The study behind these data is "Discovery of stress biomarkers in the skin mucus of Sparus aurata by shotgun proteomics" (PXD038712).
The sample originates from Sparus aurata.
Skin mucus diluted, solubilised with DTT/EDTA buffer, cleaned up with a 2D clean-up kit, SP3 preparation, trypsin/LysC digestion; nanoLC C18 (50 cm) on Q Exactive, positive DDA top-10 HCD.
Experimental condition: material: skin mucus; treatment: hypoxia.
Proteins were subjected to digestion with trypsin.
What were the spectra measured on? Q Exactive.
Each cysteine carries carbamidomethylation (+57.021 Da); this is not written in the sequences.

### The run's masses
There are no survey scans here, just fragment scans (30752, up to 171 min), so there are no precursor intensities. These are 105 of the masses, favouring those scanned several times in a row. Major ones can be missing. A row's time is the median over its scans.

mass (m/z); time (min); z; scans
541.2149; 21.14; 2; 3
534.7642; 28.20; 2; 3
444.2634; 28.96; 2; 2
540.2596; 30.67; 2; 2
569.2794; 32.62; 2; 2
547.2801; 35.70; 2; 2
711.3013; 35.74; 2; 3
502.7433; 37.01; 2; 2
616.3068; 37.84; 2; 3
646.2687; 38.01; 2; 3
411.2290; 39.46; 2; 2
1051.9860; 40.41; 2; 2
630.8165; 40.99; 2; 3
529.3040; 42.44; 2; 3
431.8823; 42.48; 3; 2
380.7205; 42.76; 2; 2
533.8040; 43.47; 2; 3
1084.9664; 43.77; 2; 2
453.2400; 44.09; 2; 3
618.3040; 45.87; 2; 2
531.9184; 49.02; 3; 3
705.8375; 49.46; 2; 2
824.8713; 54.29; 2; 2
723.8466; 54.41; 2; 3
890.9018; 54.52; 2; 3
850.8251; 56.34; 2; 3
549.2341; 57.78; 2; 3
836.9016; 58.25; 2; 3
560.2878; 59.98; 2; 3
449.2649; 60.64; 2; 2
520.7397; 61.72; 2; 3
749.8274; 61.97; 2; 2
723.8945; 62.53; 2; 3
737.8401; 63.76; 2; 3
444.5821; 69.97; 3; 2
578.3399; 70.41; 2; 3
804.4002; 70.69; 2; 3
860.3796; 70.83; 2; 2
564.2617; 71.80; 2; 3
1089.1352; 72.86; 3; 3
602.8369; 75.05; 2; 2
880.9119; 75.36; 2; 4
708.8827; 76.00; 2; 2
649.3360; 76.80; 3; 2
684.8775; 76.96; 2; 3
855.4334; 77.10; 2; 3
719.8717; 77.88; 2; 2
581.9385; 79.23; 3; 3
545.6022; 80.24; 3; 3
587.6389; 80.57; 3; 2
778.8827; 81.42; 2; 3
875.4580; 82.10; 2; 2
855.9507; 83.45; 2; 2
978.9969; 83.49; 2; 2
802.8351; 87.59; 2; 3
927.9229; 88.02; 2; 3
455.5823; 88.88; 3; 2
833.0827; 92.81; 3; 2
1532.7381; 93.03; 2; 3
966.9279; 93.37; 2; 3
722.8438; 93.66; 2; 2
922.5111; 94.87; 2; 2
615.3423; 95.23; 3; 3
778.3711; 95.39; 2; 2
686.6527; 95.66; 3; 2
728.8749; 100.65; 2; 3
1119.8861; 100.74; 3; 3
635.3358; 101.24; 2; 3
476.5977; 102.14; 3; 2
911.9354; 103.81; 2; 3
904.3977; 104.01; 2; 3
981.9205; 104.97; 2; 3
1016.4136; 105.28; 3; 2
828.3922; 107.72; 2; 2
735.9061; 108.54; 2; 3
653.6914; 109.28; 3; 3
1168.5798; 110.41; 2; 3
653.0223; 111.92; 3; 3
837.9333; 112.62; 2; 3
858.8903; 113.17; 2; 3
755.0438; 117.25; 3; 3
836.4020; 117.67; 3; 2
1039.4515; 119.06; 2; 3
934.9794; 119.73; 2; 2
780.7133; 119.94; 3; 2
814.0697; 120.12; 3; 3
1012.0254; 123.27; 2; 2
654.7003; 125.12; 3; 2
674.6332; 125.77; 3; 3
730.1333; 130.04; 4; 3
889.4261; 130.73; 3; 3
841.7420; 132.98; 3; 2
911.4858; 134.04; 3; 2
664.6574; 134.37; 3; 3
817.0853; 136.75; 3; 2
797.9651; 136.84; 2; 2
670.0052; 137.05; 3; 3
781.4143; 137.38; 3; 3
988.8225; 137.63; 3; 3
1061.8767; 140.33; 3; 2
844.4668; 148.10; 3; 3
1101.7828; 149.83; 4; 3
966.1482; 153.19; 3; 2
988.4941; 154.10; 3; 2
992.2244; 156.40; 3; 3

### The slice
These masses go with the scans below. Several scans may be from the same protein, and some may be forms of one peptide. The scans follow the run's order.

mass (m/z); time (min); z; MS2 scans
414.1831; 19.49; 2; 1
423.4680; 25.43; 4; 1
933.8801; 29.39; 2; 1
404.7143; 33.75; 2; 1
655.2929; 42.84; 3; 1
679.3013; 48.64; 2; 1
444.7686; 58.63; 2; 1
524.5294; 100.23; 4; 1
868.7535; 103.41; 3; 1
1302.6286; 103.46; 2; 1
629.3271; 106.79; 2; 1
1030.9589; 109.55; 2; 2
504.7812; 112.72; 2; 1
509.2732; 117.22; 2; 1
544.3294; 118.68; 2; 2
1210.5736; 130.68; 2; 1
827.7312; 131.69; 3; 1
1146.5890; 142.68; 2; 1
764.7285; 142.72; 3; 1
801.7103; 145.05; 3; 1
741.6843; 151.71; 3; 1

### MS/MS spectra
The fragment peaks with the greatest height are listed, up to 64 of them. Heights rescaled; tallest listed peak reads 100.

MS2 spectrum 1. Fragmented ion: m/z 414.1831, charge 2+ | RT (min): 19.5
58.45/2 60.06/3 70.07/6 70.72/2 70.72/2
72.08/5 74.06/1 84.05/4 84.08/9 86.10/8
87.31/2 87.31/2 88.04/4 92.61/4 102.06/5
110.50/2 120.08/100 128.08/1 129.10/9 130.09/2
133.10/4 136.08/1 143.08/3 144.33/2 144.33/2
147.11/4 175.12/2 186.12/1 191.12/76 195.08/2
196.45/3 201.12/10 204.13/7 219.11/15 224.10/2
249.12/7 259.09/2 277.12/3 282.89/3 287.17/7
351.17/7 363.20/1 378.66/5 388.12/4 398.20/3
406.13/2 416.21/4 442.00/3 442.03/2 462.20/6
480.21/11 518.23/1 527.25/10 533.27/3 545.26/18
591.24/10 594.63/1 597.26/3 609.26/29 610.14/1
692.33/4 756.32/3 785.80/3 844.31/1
Top hit: AFEEM[Oxidation]GK
Probability: 99%
Source protein: Heat shock protein 4b (HSPA4, A0A671WZR4)
Interpreted peaks: 84.05 -> imm. E-18 | 84.08 -> imm. K-17 | 102.06 -> imm. E | 120.08 -> imm. F | 129.10 -> y1-18 | 130.09 -> y1-17 | 147.11 -> y1 | 186.12 -> y2-18 | 191.12 -> a2 | 204.13 -> y2 | 219.11 -> b2 | 249.12 -> internal FE-28 | 259.09 -> internal EE | 277.12 -> internal FE | 287.17 -> y3-64 | 351.17 -> y3 | 378.66 -> y6^2+ | 388.12 -> internal EEM[Oxidation]-18 | 406.13 -> internal EEM[Oxidation] | 416.21 -> y4-64 | 462.20 -> y4-18 | 480.21 -> y4 | 545.26 -> y5-64 | 591.24 -> y5-18 | 609.26 -> y5 | 692.33 -> y6-64 | 756.32 -> y6

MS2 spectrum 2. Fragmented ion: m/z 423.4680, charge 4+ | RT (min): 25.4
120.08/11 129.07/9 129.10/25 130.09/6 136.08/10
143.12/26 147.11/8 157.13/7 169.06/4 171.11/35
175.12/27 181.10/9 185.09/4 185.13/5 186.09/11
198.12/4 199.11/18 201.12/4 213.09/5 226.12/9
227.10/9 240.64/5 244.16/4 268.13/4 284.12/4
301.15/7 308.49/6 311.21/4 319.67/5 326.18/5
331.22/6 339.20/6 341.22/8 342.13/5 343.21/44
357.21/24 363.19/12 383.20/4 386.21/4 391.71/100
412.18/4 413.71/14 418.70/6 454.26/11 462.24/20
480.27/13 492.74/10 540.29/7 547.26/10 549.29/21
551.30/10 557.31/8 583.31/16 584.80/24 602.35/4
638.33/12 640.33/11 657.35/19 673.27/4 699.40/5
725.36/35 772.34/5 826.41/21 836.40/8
Top hit: KIDPEGQPTSSAHPAR
Probability: 99%
Source protein: H/ACA ribonucleoprotein complex subunit 3 (NOP10, A0A671W3M4)
Interpreted peaks: 175.12 -> y1 | 240.64 -> y4^2+ | 284.12 -> internal PEG | 308.49 -> y9^3+ | 319.67 -> y6^2+ | 326.18 -> y3-17 | 339.20 -> b3-18 | 342.13 -> internal DPE | 343.21 -> y3 | 357.21 -> b3 | 363.19 -> y7^2+ | 412.18 -> internal PEGQ | 413.71 -> y8^2+ | 454.26 -> b4 | 462.24 -> y9^2+ | 480.27 -> y4 | 551.30 -> y5 | 583.31 -> b5 | 638.33 -> y6 | 640.33 -> b6 | 725.36 -> y7 | 826.41 -> y8

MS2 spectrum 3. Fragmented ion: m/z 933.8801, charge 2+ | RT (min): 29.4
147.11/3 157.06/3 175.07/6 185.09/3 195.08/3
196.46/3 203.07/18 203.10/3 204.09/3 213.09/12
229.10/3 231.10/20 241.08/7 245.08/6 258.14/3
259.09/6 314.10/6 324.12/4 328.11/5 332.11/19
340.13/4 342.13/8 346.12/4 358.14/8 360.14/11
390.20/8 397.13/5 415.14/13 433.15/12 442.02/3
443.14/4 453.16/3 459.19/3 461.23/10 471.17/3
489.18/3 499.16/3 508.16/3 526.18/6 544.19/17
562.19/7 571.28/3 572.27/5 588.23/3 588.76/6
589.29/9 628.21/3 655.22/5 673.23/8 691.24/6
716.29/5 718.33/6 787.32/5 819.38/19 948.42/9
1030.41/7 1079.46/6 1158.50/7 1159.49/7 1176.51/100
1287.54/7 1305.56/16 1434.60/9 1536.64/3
Top hit: SDETEEPMETEQANEK
Probability: 99%
Source protein: Heat shock protein 4b (HSPA4, A0A671WZR4)
Interpreted peaks: 147.11 -> y1 | 175.07 -> a2 | 203.07 -> b2 | 203.10 -> internal ET-28 | 213.09 -> internal ET-18 | 229.10 -> internal PM | 231.10 -> internal ET | 241.08 -> internal EE-18 | 245.08 -> internal DE | 258.14 -> y2-18 | 259.09 -> internal EE | 314.10 -> b3-18 | 328.11 -> internal DET-18 | 332.11 -> b3 | 340.13 -> internal EPM-18 | 342.13 -> internal ETE-18 | 346.12 -> internal DET | 358.14 -> internal EPM | 360.14 -> internal ETE | 390.20 -> y3 | 415.14 -> b4-18 | 433.15 -> b4 | 459.19 -> internal PMET | 461.23 -> y4 | 489.18 -> internal ETEE | 544.19 -> b5-18 | 562.19 -> b5 | 571.28 -> y5-18 | 572.27 -> y5-17 | 588.23 -> internal PMETE | 588.76 -> y10^2+ | 589.29 -> y5 | 673.23 -> b6-18 | 691.24 -> b6 | 716.29 -> internal PMETEQ | 718.33 -> y6 | 819.38 -> y7 | 948.42 -> y8 | 1079.46 -> y9 | 1158.50 -> y10-18 | 1159.49 -> y10-17 | 1176.51 -> y10 | 1287.54 -> y11-18 | 1305.56 -> y11 | 1434.60 -> y12

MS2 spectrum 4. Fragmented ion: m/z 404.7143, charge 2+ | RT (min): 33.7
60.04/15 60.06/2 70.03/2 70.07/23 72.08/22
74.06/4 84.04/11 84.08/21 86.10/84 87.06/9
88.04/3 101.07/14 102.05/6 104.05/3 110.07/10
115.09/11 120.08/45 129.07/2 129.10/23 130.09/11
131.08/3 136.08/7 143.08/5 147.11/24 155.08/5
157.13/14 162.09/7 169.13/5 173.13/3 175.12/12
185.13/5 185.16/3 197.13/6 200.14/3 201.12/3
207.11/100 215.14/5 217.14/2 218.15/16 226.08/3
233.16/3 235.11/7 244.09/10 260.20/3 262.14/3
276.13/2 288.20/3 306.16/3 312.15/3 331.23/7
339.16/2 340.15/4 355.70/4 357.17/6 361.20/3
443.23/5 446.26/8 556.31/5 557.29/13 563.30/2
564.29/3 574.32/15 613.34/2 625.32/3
Top hit: SFQDIAK
Probability: 99%
Source protein: Neoverrucotoxin subunit beta-like (LOC115571480, A0A671Y352)
Interpreted peaks: 60.04 -> a1 | 84.04 -> imm. Q-17 | 84.08 -> imm. K-17 | 86.10 -> imm. L/I | 88.04 -> imm. D | 101.07 -> imm. Q | 120.08 -> imm. F | 129.10 -> y1-18 | 130.09 -> y1-17 | 147.11 -> y1 | 157.13 -> internal IA-28 | 185.13 -> internal IA | 200.14 -> y2-18 | 201.12 -> y2-17 | 207.11 -> a2 | 218.15 -> y2 | 235.11 -> b2 | 244.09 -> internal QD | 276.13 -> internal FQ | 331.23 -> y3 | 357.17 -> internal QDI | 361.20 -> y6^2+ | 446.26 -> y4 | 556.31 -> y5-18 | 557.29 -> y5-17 | 574.32 -> y5

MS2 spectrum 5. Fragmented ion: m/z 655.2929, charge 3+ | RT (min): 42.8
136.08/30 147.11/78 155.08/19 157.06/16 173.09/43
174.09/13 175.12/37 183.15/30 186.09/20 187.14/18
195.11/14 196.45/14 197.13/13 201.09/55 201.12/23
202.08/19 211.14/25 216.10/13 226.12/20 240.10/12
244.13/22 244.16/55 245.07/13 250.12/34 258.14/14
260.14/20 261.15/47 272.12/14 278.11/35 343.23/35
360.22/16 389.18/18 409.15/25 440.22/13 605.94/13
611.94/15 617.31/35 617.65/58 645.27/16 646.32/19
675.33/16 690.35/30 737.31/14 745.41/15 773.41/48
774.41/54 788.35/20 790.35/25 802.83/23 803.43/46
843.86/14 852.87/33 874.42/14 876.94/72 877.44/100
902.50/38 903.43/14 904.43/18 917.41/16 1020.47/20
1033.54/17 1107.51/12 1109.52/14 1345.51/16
Top hit: MKEEQYDHLDEADVNK
Probability: 99%
Source protein: Heat shock protein 4b (HSPA4, A0A671WZR4)
Interpreted peaks: 136.08 -> imm. Y | 147.11 -> y1 | 244.13 -> y2-17 | 260.14 -> b2 | 261.15 -> y2 | 360.22 -> y3 | 389.18 -> b3 | 645.27 -> b10^2+ | 675.33 -> y6 | 788.35 -> y13^2+ | 790.35 -> y7 | 802.83 -> b13^2+ | 852.87 -> y14^2+ | 903.43 -> y8

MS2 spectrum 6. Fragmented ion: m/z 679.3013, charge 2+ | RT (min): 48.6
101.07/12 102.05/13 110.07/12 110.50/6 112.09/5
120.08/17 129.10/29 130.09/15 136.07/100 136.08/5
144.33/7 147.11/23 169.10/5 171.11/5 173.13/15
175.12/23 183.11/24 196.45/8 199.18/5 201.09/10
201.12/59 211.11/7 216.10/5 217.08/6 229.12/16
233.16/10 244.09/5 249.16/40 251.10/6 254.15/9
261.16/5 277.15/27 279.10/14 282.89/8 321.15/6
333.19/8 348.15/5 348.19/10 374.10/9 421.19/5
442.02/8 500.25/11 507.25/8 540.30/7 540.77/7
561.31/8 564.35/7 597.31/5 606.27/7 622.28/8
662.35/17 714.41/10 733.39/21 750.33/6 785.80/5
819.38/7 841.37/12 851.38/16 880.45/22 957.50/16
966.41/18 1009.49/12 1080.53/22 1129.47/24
Top hit: EVYDTQDSSWK
Probability: 99%
Source protein: Molybdenum cofactor synthesis 2 (LOC115592549, A0A671VMX2)
Interpreted peaks: 101.07 -> imm. Q | 102.05 -> a1 | 129.10 -> y1-18 | 130.09 -> y1-17 | 136.07 -> imm. Y | 147.11 -> y1 | 201.12 -> a2 | 211.11 -> b2-18 | 229.12 -> b2 | 333.19 -> y2 | 507.25 -> y4 | 622.28 -> y5 | 750.33 -> y6 | 851.38 -> y7 | 966.41 -> y8 | 1129.47 -> y9

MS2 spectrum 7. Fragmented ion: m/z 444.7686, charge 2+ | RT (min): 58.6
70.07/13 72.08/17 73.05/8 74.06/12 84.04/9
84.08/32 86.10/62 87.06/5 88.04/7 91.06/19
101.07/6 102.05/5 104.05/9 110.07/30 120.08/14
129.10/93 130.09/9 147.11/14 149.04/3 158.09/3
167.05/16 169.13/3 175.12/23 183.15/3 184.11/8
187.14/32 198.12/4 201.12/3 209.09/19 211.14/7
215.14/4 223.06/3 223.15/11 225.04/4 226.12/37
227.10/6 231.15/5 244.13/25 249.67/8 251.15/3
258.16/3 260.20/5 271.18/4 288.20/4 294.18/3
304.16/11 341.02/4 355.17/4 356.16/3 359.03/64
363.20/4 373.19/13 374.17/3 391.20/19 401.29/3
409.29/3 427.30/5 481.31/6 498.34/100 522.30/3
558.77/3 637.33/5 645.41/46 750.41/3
Top hit: DKFPLIR
Probability: 99%
Source protein: Neoverrucotoxin subunit beta-like (LOC115571480, A0A671Y352)
Interpreted peaks: 70.07 -> imm. P | 84.08 -> imm. K-17 | 86.10 -> imm. L/I | 88.04 -> a1 | 120.08 -> imm. F | 158.09 -> y1-17 | 175.12 -> y1 | 183.15 -> internal PL-28 | 211.14 -> internal PL | 226.12 -> b2-18 | 227.10 -> b2-17 | 244.13 -> b2 | 249.67 -> y4^2+ | 271.18 -> y2-17 | 288.20 -> y2 | 363.20 -> a3 | 373.19 -> b3-18 | 374.17 -> b3-17 | 391.20 -> b3 | 401.29 -> y3 | 481.31 -> y4-17 | 498.34 -> y4 | 645.41 -> y5

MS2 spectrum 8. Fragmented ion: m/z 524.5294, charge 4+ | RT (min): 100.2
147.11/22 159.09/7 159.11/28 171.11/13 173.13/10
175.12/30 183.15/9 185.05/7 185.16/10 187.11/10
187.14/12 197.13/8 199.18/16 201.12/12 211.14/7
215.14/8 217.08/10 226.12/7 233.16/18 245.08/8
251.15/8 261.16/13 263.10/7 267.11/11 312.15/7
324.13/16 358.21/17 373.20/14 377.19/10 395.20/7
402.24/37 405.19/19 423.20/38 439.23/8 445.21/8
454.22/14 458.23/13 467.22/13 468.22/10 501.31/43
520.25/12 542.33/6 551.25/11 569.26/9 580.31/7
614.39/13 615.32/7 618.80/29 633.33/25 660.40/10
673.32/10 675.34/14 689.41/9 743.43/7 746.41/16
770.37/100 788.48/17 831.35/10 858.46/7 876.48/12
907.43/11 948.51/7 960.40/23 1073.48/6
Top hit: EHGVPILISEIHPSQPADR
Probability: 99%
Source protein: Golgi-associated PDZ and coiled-coil motif-containing protein (GOPC, A0A671V0J4)
Interpreted peaks: 173.13 -> internal IS-28 | 175.12 -> y1 | 183.15 -> internal PI-28 | 197.13 -> internal VP | 201.12 -> internal IS | 211.14 -> internal PI | 217.08 -> internal SE | 226.12 -> internal QP | 251.15 -> internal IH | 267.11 -> b2 | 324.13 -> b3 | 395.20 -> a4 | 405.19 -> b4-18 | 423.20 -> b4 | 445.21 -> y8-18^2+ | 454.22 -> y8^2+ | 458.23 -> y4 | 467.22 -> internal SEIH | 520.25 -> b5 | 569.26 -> y5-17 | 615.32 -> b6-18 | 618.80 -> y11^2+ | 633.33 -> b6 | 673.32 -> y6 | 675.34 -> y12^2+ | 746.41 -> b7 | 770.37 -> y7 | 907.43 -> y8

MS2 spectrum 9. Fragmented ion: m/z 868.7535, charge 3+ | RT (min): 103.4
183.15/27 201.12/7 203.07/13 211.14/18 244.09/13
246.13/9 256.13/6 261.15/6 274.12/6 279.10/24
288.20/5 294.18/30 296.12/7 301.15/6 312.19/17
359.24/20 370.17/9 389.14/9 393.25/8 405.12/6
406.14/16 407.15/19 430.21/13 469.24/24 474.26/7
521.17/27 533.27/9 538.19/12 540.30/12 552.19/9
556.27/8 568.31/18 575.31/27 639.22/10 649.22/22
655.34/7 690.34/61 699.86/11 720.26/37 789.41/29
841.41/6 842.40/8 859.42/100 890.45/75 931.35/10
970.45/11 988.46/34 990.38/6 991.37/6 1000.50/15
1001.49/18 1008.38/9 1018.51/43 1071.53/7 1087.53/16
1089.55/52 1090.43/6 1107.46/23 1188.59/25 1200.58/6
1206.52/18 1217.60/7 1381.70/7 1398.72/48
Top hit: SDSDFSPASNVVPITVEPTQNSANK
Probability: 99%
Source protein: small monomeric GTPase (rab11al, A0A671W8A2)
Interpreted peaks: 183.15 -> internal PI-28 | 201.12 -> internal TV | 203.07 -> b2 | 211.14 -> internal PI | 256.13 -> internal SPA | 261.15 -> y2 | 294.18 -> internal PIT-18 | 301.15 -> internal SNV | 312.19 -> internal PIT | 370.17 -> internal PASN | 405.12 -> b4 | 430.21 -> y8^2+ | 469.24 -> internal PASNV | 533.27 -> y5 | 540.30 -> internal PITVE | 552.19 -> b5 | 568.31 -> internal PASNVV | 639.22 -> b6 | 699.86 -> y13^2+ | 841.41 -> y8-18 | 842.40 -> y8-17 | 859.42 -> y8 | 890.45 -> y17-18^2+ | 970.45 -> y9-18 | 988.46 -> y9 | 990.38 -> b10-18 | 1008.38 -> b10 | 1018.51 -> y20-17^2+ | 1087.53 -> y10 | 1090.43 -> b11-17 | 1107.46 -> b11 | 1188.59 -> y11 | 1206.52 -> b12 | 1398.72 -> y13

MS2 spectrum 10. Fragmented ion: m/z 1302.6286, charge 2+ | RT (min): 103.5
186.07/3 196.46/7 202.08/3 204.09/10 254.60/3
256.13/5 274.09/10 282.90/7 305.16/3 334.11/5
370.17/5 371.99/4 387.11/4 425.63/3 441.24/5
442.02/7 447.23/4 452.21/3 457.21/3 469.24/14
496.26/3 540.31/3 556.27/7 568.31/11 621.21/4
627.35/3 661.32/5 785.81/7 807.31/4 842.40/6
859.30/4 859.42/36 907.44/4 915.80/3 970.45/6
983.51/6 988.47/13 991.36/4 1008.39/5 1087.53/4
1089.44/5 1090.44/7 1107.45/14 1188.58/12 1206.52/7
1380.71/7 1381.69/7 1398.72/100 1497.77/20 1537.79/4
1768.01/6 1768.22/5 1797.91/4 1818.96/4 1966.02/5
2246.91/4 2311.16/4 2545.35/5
The same neutral mass as scan 9, in a different charge state and at about the same time. Shared peaks include scan 9's b10, b11, b12, y8, y9, y10, y11 and y13.
Top hit: SDSDFSPASNVVPITVEPTQNSANK
Probability: 90%
Source protein: small monomeric GTPase (rab11al, A0A671W8A2)
Interpreted peaks: 202.08 -> internal SN | 256.13 -> internal SPA | 370.17 -> internal PASN | 387.11 -> b4-18 | 469.24 -> internal PASNV | 568.31 -> internal PASNVV | 621.21 -> b6-18 | 661.32 -> y6 | 807.31 -> b8 | 842.40 -> y8-17 | 859.42 -> y8 | 970.45 -> y9-18 | 983.51 -> y19^2+ | 988.47 -> y9 | 991.36 -> b10-17 | 1008.39 -> b10 | 1087.53 -> y10 | 1089.44 -> b11-18 | 1090.44 -> b11-18 isotope | 1107.45 -> b11 | 1188.58 -> y11 | 1206.52 -> b12 | 1380.71 -> y13-18 | 1381.69 -> y13-17 | 1398.72 -> y13 | 1497.77 -> y14 | 1966.02 -> y19

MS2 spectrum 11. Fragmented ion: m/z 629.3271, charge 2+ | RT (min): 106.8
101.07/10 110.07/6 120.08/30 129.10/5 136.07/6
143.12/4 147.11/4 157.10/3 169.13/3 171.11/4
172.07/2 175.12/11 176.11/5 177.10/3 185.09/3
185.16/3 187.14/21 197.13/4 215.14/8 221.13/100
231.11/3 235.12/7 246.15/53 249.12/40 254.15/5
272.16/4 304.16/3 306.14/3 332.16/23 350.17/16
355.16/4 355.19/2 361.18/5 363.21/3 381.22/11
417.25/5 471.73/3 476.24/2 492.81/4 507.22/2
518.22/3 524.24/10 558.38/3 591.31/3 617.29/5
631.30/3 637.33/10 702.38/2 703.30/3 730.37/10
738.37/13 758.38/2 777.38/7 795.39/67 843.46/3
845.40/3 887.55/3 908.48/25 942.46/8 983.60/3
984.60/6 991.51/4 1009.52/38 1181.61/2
Top hit: TFTLGTLYDAR
Probability: 99%
Source protein: Neoverrucotoxin subunit beta-like (LOC115571480, A0A671Y352)
Interpreted peaks: 120.08 -> imm. F | 136.07 -> imm. Y | 143.12 -> internal LG-28 | 171.11 -> internal LG | 175.12 -> y1 | 187.14 -> internal TL-28 | 197.13 -> internal TL-18 | 215.14 -> internal TL | 221.13 -> a2 | 231.11 -> b2-18 | 246.15 -> y2 | 249.12 -> b2 | 254.15 -> internal TLG-18 | 272.16 -> internal TLG | 332.16 -> b3-18 | 350.17 -> b3 | 361.18 -> y3 | 507.22 -> y4-17 | 524.24 -> y4 | 637.33 -> y5 | 738.37 -> y6 | 777.38 -> y7-18 | 795.39 -> y7 | 908.48 -> y8 | 991.51 -> y9-18 | 1009.52 -> y9

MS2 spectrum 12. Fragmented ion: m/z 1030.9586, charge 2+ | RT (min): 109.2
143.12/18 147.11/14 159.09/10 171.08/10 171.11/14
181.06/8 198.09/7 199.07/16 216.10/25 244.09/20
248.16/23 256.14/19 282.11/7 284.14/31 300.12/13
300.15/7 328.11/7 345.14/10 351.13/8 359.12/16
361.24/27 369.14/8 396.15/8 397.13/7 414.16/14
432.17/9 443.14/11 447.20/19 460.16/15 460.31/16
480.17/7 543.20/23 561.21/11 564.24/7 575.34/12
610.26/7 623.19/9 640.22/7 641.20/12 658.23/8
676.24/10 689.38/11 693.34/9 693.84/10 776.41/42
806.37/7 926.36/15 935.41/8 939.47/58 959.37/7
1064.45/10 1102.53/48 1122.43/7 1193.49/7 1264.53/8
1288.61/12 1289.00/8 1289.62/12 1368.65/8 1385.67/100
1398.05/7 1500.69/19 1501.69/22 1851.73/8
Top hit: ESTNEDPWYYSNDVLTK
Probability: 99%
Source protein: Neoverrucotoxin subunit beta-like (LOC115571480, A0A671Y352)
Interpreted peaks: 147.11 -> y1 | 159.09 -> imm. W | 198.09 -> internal TN-18 | 199.07 -> b2-18 | 216.10 -> internal TN | 244.09 -> internal NE | 248.16 -> y2 | 256.14 -> internal PW-28 | 284.14 -> internal PW | 300.12 -> b3-18 | 345.14 -> internal TNE | 359.12 -> internal NED | 361.24 -> y3 | 414.16 -> b4-18 | 432.17 -> b4 | 447.20 -> internal PWY | 460.16 -> internal TNED | 460.31 -> y4 | 480.17 -> internal YSND | 543.20 -> b5-18 | 561.21 -> b5 | 575.34 -> y5 | 610.26 -> internal PWYY | 658.23 -> b6-18 | 676.24 -> b6 | 689.38 -> y6 | 693.34 -> y11^2+ | 693.84 -> y11^2+ isotope | 776.41 -> y7 | 806.37 -> y13-18^2+ | 939.47 -> y8 | 959.37 -> b8 | 1102.53 -> y9 | 1122.43 -> b9 | 1288.61 -> y10 | 1289.62 -> y10 isotope | 1368.65 -> y11-17 | 1385.67 -> y11 | 1500.69 -> y12 | 1501.69 -> y12 isotope

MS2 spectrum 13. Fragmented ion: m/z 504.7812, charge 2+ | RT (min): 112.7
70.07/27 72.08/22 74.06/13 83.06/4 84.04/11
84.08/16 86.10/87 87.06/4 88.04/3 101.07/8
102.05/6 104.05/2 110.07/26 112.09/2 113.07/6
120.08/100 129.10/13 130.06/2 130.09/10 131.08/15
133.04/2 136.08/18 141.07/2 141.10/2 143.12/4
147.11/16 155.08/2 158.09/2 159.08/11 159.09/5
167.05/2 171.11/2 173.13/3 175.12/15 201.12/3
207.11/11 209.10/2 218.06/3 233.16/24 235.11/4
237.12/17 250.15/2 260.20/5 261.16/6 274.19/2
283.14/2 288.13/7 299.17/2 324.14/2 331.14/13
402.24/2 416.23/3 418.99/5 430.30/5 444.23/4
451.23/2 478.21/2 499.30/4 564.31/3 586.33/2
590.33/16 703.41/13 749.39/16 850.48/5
Top hit: ASFLCGLIK
Probability: 99%
Source protein: Neoverrucotoxin subunit beta-like (LOC115571480, A0A671Y352)
Interpreted peaks: 84.08 -> imm. K-17 | 86.10 -> imm. L/I | 120.08 -> imm. F | 129.10 -> y1-18 | 130.09 -> y1-17 | 131.08 -> a2 | 133.04 -> imm. C(cam) | 141.07 -> b2-18 | 143.12 -> internal GL-28 | 147.11 -> y1 | 159.08 -> b2 | 171.11 -> internal GL | 207.11 -> internal SF-28 | 218.06 -> internal CG | 233.16 -> internal FL-28 | 235.11 -> internal SF | 260.20 -> y2 | 261.16 -> internal FL | 288.13 -> b3-18 | 331.14 -> internal LCG | 430.30 -> y4 | 444.23 -> internal LCGL | 478.21 -> internal FLCG | 590.33 -> y5 | 703.41 -> y6 | 850.48 -> y7

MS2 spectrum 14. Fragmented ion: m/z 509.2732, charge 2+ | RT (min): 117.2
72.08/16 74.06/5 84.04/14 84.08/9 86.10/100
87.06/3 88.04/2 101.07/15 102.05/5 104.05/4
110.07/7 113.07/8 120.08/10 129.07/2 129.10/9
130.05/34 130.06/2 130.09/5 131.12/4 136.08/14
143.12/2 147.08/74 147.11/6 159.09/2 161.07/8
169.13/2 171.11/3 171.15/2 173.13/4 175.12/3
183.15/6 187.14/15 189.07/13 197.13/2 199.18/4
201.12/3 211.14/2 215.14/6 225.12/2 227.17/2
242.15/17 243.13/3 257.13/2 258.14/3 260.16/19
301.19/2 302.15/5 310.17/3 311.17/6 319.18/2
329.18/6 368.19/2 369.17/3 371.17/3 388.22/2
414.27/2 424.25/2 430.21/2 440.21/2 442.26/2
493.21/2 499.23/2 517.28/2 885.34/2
Top hit: GMLQSIGALQ
Probability: 99%
Source protein: Glutaredoxin (thioltransferase) (GLRX, A0A671U4I7)
Interpreted peaks: 84.04 -> imm. Q-17 | 86.10 -> imm. L/I | 101.07 -> imm. Q | 104.05 -> imm. M | 129.07 -> y1-18 | 130.05 -> y1-17 | 143.12 -> internal IG-28 | 147.08 -> y1 | 161.07 -> a2 | 171.11 -> internal IG | 173.13 -> internal SI-28 | 189.07 -> b2 | 201.12 -> internal SI | 242.15 -> y2-18 | 243.13 -> y2-17 | 258.14 -> internal SIG | 260.16 -> y2 | 302.15 -> b3 | 311.17 -> internal LQS-18 | 329.18 -> internal LQS | 388.22 -> y4 | 430.21 -> b4 | 442.26 -> internal LQSI | 499.23 -> b5-18

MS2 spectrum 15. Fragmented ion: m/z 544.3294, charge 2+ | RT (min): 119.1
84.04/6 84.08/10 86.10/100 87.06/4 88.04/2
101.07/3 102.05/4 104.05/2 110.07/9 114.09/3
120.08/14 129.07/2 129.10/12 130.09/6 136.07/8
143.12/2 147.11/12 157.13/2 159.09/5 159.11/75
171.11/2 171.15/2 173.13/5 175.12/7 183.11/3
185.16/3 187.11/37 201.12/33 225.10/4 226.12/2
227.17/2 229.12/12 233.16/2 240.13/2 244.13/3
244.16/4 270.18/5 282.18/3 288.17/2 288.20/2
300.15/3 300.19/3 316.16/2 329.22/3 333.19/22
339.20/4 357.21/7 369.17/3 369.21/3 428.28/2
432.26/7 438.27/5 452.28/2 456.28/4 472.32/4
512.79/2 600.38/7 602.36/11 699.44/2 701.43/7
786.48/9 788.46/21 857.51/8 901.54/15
Top hit: SVISVGLVWK
Probability: 99%
Source protein: Neoverrucotoxin subunit beta-like (LOC115571480, A0A671Y352)
Interpreted peaks: 84.08 -> imm. K-17 | 86.10 -> imm. L/I | 129.10 -> y1-18 | 130.09 -> y1-17 | 143.12 -> internal GL-28 | 147.11 -> y1 | 159.09 -> imm. W | 159.11 -> a2 | 171.11 -> internal GL | 173.13 -> internal IS-28 | 183.11 -> internal IS-18 | 187.11 -> b2 | 201.12 -> internal IS | 226.12 -> internal SVG-18 | 244.13 -> internal SVG | 270.18 -> internal VGL | 282.18 -> b3-18 | 300.19 -> b3 | 316.16 -> y2-17 | 333.19 -> y2 | 357.21 -> internal ISVG | 369.21 -> b4-18 | 432.26 -> y3 | 602.36 -> y5 | 701.43 -> y6 | 788.46 -> y7 | 901.54 -> y8

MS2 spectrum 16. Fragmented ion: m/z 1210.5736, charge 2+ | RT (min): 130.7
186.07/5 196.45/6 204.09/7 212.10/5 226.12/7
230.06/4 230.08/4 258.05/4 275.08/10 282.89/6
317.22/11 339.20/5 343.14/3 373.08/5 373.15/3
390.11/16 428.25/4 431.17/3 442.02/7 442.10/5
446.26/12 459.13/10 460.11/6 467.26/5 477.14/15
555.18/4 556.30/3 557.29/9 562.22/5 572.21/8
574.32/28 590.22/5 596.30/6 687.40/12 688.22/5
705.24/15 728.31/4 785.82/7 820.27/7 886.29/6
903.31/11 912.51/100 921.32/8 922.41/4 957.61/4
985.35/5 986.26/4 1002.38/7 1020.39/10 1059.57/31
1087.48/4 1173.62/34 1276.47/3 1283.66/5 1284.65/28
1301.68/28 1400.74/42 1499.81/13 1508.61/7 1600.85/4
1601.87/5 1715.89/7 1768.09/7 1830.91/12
Top hit: CNDSLDDTVVQNFPQIQEGLK
Probability: 99%
Source protein: Neoverrucotoxin subunit beta-like (LOC115571480, A0A671Y352)
Interpreted peaks: 226.12 -> internal PQ | 230.08 -> internal ND | 258.05 -> b2-17 | 275.08 -> b2 | 317.22 -> y3 | 339.20 -> internal PQI | 373.08 -> b3-17 | 390.11 -> b3 | 428.25 -> y4-18 | 431.17 -> internal DSLD | 446.26 -> y4 | 459.13 -> b4-18 | 460.11 -> b4-17 | 467.26 -> internal PQIQ | 477.14 -> b4 | 556.30 -> y5-18 | 557.29 -> y5-17 | 562.22 -> a5 | 572.21 -> b5-18 | 574.32 -> y5 | 590.22 -> b5 | 596.30 -> internal PQIQE | 687.40 -> y6 | 688.22 -> b6-17 | 705.24 -> b6 | 820.27 -> b7 | 903.31 -> b8-18 | 912.51 -> y8 | 921.32 -> b8 | 1002.38 -> b9-18 | 1020.39 -> b9 | 1059.57 -> y9 | 1173.62 -> y10 | 1283.66 -> y11-18 | 1284.65 -> y11-17 | 1301.68 -> y11 | 1400.74 -> y12 | 1499.81 -> y13 | 1600.85 -> y14 | 1601.87 -> y14 isotope | 1715.89 -> y15 | 1830.91 -> y16

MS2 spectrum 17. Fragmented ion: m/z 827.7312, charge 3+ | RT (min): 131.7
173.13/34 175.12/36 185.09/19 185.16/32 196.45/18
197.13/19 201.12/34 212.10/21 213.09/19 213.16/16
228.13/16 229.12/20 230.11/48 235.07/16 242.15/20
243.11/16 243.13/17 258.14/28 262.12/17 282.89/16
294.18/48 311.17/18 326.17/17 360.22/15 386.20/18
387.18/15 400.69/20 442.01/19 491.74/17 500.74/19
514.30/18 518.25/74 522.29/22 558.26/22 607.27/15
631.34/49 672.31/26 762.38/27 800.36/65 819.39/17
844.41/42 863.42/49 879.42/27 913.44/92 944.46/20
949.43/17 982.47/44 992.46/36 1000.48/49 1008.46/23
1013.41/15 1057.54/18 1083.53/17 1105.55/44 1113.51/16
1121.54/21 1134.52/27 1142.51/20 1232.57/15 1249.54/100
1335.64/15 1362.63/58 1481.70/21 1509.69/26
Top hit: ATTHFNQLSM[Oxidation]TQLETMINQEK
Probability: 90%
Runners-up: ATTHFNQLSMTQLETM[Oxidation]INQEK (confidence 10%)
The doubt is over which residue is modified.
Source protein: Neoverrucotoxin subunit beta-like (LOC115571480, A0A671Y352)
Interpreted peaks for the first candidate: 258.14 -> y2-18 | 386.20 -> y3-18 | 387.18 -> y3-17 | 400.69 -> b7^2+ | 491.74 -> b9-18^2+ | 500.74 -> b9^2+ | 518.25 -> y4 | 558.26 -> b5 | 631.34 -> y5 | 672.31 -> b6 | 762.38 -> y6 | 800.36 -> b7 | 863.42 -> y7 | 913.44 -> b8 | 982.47 -> b17^2+ | 992.46 -> y8 | 1000.48 -> b9 | 1105.55 -> y9 | 1481.70 -> y12

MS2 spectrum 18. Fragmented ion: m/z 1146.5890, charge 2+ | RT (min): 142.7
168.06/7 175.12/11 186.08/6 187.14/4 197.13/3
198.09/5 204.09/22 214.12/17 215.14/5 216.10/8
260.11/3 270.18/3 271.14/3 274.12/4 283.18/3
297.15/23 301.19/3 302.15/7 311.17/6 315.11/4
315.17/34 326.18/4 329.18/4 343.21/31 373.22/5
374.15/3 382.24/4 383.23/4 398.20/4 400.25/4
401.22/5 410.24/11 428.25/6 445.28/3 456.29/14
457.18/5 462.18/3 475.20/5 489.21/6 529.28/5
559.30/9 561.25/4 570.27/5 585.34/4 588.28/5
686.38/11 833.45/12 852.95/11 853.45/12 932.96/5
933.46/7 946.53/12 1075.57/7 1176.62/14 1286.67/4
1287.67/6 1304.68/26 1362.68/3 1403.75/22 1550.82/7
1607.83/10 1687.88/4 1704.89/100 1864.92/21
Top hit: VNTLCPGFVQTELFTEIPAR
Probability: 99%
Source protein: 15-hydroxyprostaglandin dehydrogenase [NAD(+)] (zgc:56585, A0A671YDM0)
Interpreted peaks: 175.12 -> y1 | 187.14 -> internal TL-28 | 197.13 -> internal TL-18 | 198.09 -> internal NT-18 | 214.12 -> b2 | 215.14 -> internal TL | 216.10 -> internal NT | 274.12 -> internal LC | 297.15 -> b3-18 | 302.15 -> internal PGF | 311.17 -> internal NTL-18 | 315.11 -> internal CPG | 315.17 -> b3 | 326.18 -> y3-17 | 329.18 -> internal NTL | 343.21 -> y3 | 400.25 -> a4 | 401.22 -> internal PGFV | 410.24 -> b4-18 | 428.25 -> b4 | 456.29 -> y4 | 462.18 -> internal CPGF | 489.21 -> internal NTLC | 529.28 -> internal PGFVQ | 570.27 -> b5-18 | 585.34 -> y5 | 588.28 -> b5 | 686.38 -> y6 | 833.45 -> y7 | 852.95 -> y15^2+ | 853.45 -> y15^2+ isotope | 932.96 -> y16^2+ | 933.46 -> y16^2+ isotope | 946.53 -> y8 | 1075.57 -> y9 | 1176.62 -> y10 | 1286.67 -> y11-18 | 1287.67 -> y11-17 | 1304.68 -> y11 | 1403.75 -> y12 | 1550.82 -> y13 | 1607.83 -> y14 | 1687.88 -> y15-17 | 1704.89 -> y15 | 1864.92 -> y16

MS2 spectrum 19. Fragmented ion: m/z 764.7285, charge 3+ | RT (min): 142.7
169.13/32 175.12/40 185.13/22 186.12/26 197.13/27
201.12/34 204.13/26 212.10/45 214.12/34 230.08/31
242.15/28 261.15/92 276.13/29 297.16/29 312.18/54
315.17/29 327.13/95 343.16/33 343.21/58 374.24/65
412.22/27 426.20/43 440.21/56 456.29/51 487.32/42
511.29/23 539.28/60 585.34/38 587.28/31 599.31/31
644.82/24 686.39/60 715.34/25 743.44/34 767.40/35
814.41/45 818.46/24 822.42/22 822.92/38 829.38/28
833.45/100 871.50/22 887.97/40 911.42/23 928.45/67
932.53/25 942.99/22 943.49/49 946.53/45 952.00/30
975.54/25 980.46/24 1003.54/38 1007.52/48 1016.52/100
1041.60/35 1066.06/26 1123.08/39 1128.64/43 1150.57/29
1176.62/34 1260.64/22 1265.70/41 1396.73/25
The same neutral mass as scan 18, at another charge and at about the same time. Recurring here: that scan's b3, y1, y3, y4, y5, y7, y8 and y10.
Top hit: VNTLCPGFVQTELFTEIPAR
Probability: 99%
Source protein: 15-hydroxyprostaglandin dehydrogenase [NAD(+)] (zgc:56585, A0A671YDM0)
Interpreted peaks: 175.12 -> y1 | 186.12 -> a2 | 214.12 -> b2 | 297.16 -> b3-18 | 315.17 -> b3 | 343.21 -> y3 | 456.29 -> y4 | 585.34 -> y5 | 767.40 -> y13-17^2+ | 833.45 -> y7 | 946.53 -> y8 | 1176.62 -> y10
Further peaks fit a co-eluting peptide: VPNDIFQNVEQLQHMHSGLQQQLLGGK [z=4] - 197.13 -> b2 | 204.13 -> y2 | 261.15 -> y3 | 374.24 -> y4 | 426.20 -> b4 | 487.32 -> y5 | 539.28 -> b5 | 743.44 -> y7 | 814.41 -> b7 | 871.50 -> y8 | 928.45 -> b8 | 1041.60 -> y10 | 1128.64 -> y11 | 1265.70 -> y12 | 1396.73 -> y13

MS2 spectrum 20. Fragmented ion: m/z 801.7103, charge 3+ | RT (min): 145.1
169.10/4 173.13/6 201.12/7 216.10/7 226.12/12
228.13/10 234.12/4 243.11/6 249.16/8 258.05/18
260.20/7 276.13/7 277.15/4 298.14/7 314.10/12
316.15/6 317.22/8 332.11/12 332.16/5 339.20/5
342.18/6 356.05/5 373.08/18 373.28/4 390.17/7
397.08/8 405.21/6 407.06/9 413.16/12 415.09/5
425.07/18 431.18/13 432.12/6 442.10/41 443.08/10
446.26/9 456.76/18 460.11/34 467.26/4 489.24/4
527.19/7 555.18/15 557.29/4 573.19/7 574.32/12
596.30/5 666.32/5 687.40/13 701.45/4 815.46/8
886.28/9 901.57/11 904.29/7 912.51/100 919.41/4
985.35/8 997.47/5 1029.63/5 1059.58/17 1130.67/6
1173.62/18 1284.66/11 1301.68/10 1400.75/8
Relative to scan 16, this peptide measures about 17.02 Da lighter. Shared peaks include that scan's y4, y5, y6, y8, y9, y10, y11 and y12. Shifted by that mass: that scan's b2 to 258.05, b3 to 373.08, b4 to 460.11, b5 to 573.19, b8 to 904.29.
Top hit: CN[Ammonia-loss]DSLDDTVVQNFPQIQEGLK
Probability: 75%
Runners-up: something unlisted (confidence 25%)
Source protein: Neoverrucotoxin subunit beta-like (LOC115571480, A0A671Y352), if the peptide is right
Interpreted peaks: 173.13 -> internal SL-28 | 201.12 -> internal SL | 226.12 -> internal PQ | 228.13 -> internal VQ | 243.11 -> internal QN | 258.05 -> b2 | 260.20 -> y2 | 298.14 -> internal DSL-18 | 314.10 -> internal DDT-18 | 316.15 -> internal DSL | 317.22 -> y3 | 332.11 -> internal DDT | 339.20 -> internal PQI | 342.18 -> internal VQN | 356.05 -> b3-17 | 373.08 -> b3 | 390.17 -> internal QNF | 413.16 -> internal N[Ammonia-loss]DSL | 431.18 -> internal DSLD | 432.12 -> a4 | 442.10 -> b4-18 | 443.08 -> b4-17 | 446.26 -> y4 | 456.76 -> y8^2+ | 460.11 -> b4 | 467.26 -> internal PQIQ | 489.24 -> internal VQNF | 555.18 -> b5-18 | 557.29 -> y5-17 | 573.19 -> b5 | 574.32 -> y5 | 596.30 -> internal PQIQE | 687.40 -> y6 | 815.46 -> y7 | 886.28 -> b8-18 | 904.29 -> b8 | 912.51 -> y8 | 985.35 -> b9-18 | 1059.58 -> y9 | 1173.62 -> y10 | 1284.66 -> y11-17 | 1301.68 -> y11 | 1400.75 -> y12

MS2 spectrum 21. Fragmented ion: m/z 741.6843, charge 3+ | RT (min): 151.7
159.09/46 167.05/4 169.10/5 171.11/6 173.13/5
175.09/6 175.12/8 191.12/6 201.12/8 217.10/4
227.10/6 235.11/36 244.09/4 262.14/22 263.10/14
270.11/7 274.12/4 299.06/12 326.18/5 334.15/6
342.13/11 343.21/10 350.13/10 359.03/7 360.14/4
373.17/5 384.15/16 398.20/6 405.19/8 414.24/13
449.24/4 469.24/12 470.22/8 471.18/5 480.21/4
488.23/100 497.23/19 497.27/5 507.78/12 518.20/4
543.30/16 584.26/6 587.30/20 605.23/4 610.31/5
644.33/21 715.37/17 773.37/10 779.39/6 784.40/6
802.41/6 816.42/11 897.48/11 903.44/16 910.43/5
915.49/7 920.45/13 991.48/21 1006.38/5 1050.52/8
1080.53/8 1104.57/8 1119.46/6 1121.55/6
Top hit: DFSWSPGDNIIAFWVPEDK
Probability: 99%
Source protein: Eukaryotic translation initiation factor 3 subunit B (EIF3B, A0A671UYD8)
Interpreted peaks: 159.09 -> imm. W | 227.10 -> internal PE | 235.11 -> a2 | 262.14 -> y2 | 263.10 -> b2 | 270.11 -> internal PGD | 274.12 -> internal SW | 334.15 -> internal FW | 342.13 -> internal PED | 350.13 -> b3 | 373.17 -> y3-18 | 384.15 -> internal PGDN | 405.19 -> internal AFW | 470.22 -> y4-18 | 488.23 -> y4 | 497.23 -> internal PGDNI | 518.20 -> b4-18 | 587.30 -> y5 | 605.23 -> b5-18 | 610.31 -> internal PGDNII | 773.37 -> y6 | 920.45 -> y7 | 991.48 -> y8 | 1006.38 -> b9 | 1104.57 -> y9 | 1119.46 -> b10

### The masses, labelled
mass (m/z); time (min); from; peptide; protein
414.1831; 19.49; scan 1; AFEEM[Oxidation]GK; HSPA4
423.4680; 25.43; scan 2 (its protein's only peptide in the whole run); KIDPEGQPTSSAHPAR; NOP10 (rests on one peptide)
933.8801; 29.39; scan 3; SDETEEPMETEQANEK; HSPA4
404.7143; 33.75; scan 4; SFQDIAK; Neoverrucotoxin subunit beta-like (A0A671Y352)
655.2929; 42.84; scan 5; MKEEQYDHLDEADVNK; HSPA4
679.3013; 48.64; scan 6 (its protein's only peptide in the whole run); EVYDTQDSSWK; Molybdenum cofactor synthesis 2 (A0A671VMX2) (rests on one peptide)
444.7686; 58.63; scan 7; DKFPLIR; Neoverrucotoxin subunit beta-like (A0A671Y352)
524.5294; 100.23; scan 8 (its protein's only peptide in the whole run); EHGVPILISEIHPSQPADR; GOPC (rests on one peptide)
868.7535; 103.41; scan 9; SDSDFSPASNVVPITVEPTQNSANK; rab11al
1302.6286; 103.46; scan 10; SDSDFSPASNVVPITVEPTQNSANK; rab11al
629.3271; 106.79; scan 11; TFTLGTLYDAR; Neoverrucotoxin subunit beta-like (A0A671Y352)
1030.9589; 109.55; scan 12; ESTNEDPWYYSNDVLTK; Neoverrucotoxin subunit beta-like (A0A671Y352)
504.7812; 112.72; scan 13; ASFLCGLIK; Neoverrucotoxin subunit beta-like (A0A671Y352)
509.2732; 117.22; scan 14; GMLQSIGALQ; GLRX
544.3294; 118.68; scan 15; SVISVGLVWK; Neoverrucotoxin subunit beta-like (A0A671Y352)
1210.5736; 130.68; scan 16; CNDSLDDTVVQNFPQIQEGLK; Neoverrucotoxin subunit beta-like (A0A671Y352)
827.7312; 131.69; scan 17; ATTHFNQLSM[Oxidation]TQLETMINQEK (site uncertain); Neoverrucotoxin subunit beta-like (A0A671Y352)
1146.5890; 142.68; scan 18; VNTLCPGFVQTELFTEIPAR; 15-hydroxyprostaglandin dehydrogenase [NAD(+)] (A0A671YDM0)
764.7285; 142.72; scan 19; VNTLCPGFVQTELFTEIPAR; 15-hydroxyprostaglandin dehydrogenase [NAD(+)] (A0A671YDM0)
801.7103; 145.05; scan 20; CN[Ammonia-loss]DSLDDTVVQNFPQIQEGLK (uncertain); Neoverrucotoxin subunit beta-like (A0A671Y352), if the peptide is right
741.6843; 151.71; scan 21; DFSWSPGDNIIAFWVPEDK; EIF3B

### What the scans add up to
- Scans 1, 3 and 5: 3 peptides of Heat shock protein 4b (HSPA4, A0A671WZR4). These scans cover residues 503-518, 706-712 and 726-741 of its 849 residues.
- Scans 4, 7, 11, 12, 13, 15, 16 and 17: 8 peptides of Neoverrucotoxin subunit beta-like (LOC115571480, A0A671Y352). These scans cover residues 15-25, 72-80, 106-126, 259-268, 283-303, 322-328, 437-453 and 460-466 of its 701 residues. Scan 20 may belong here too.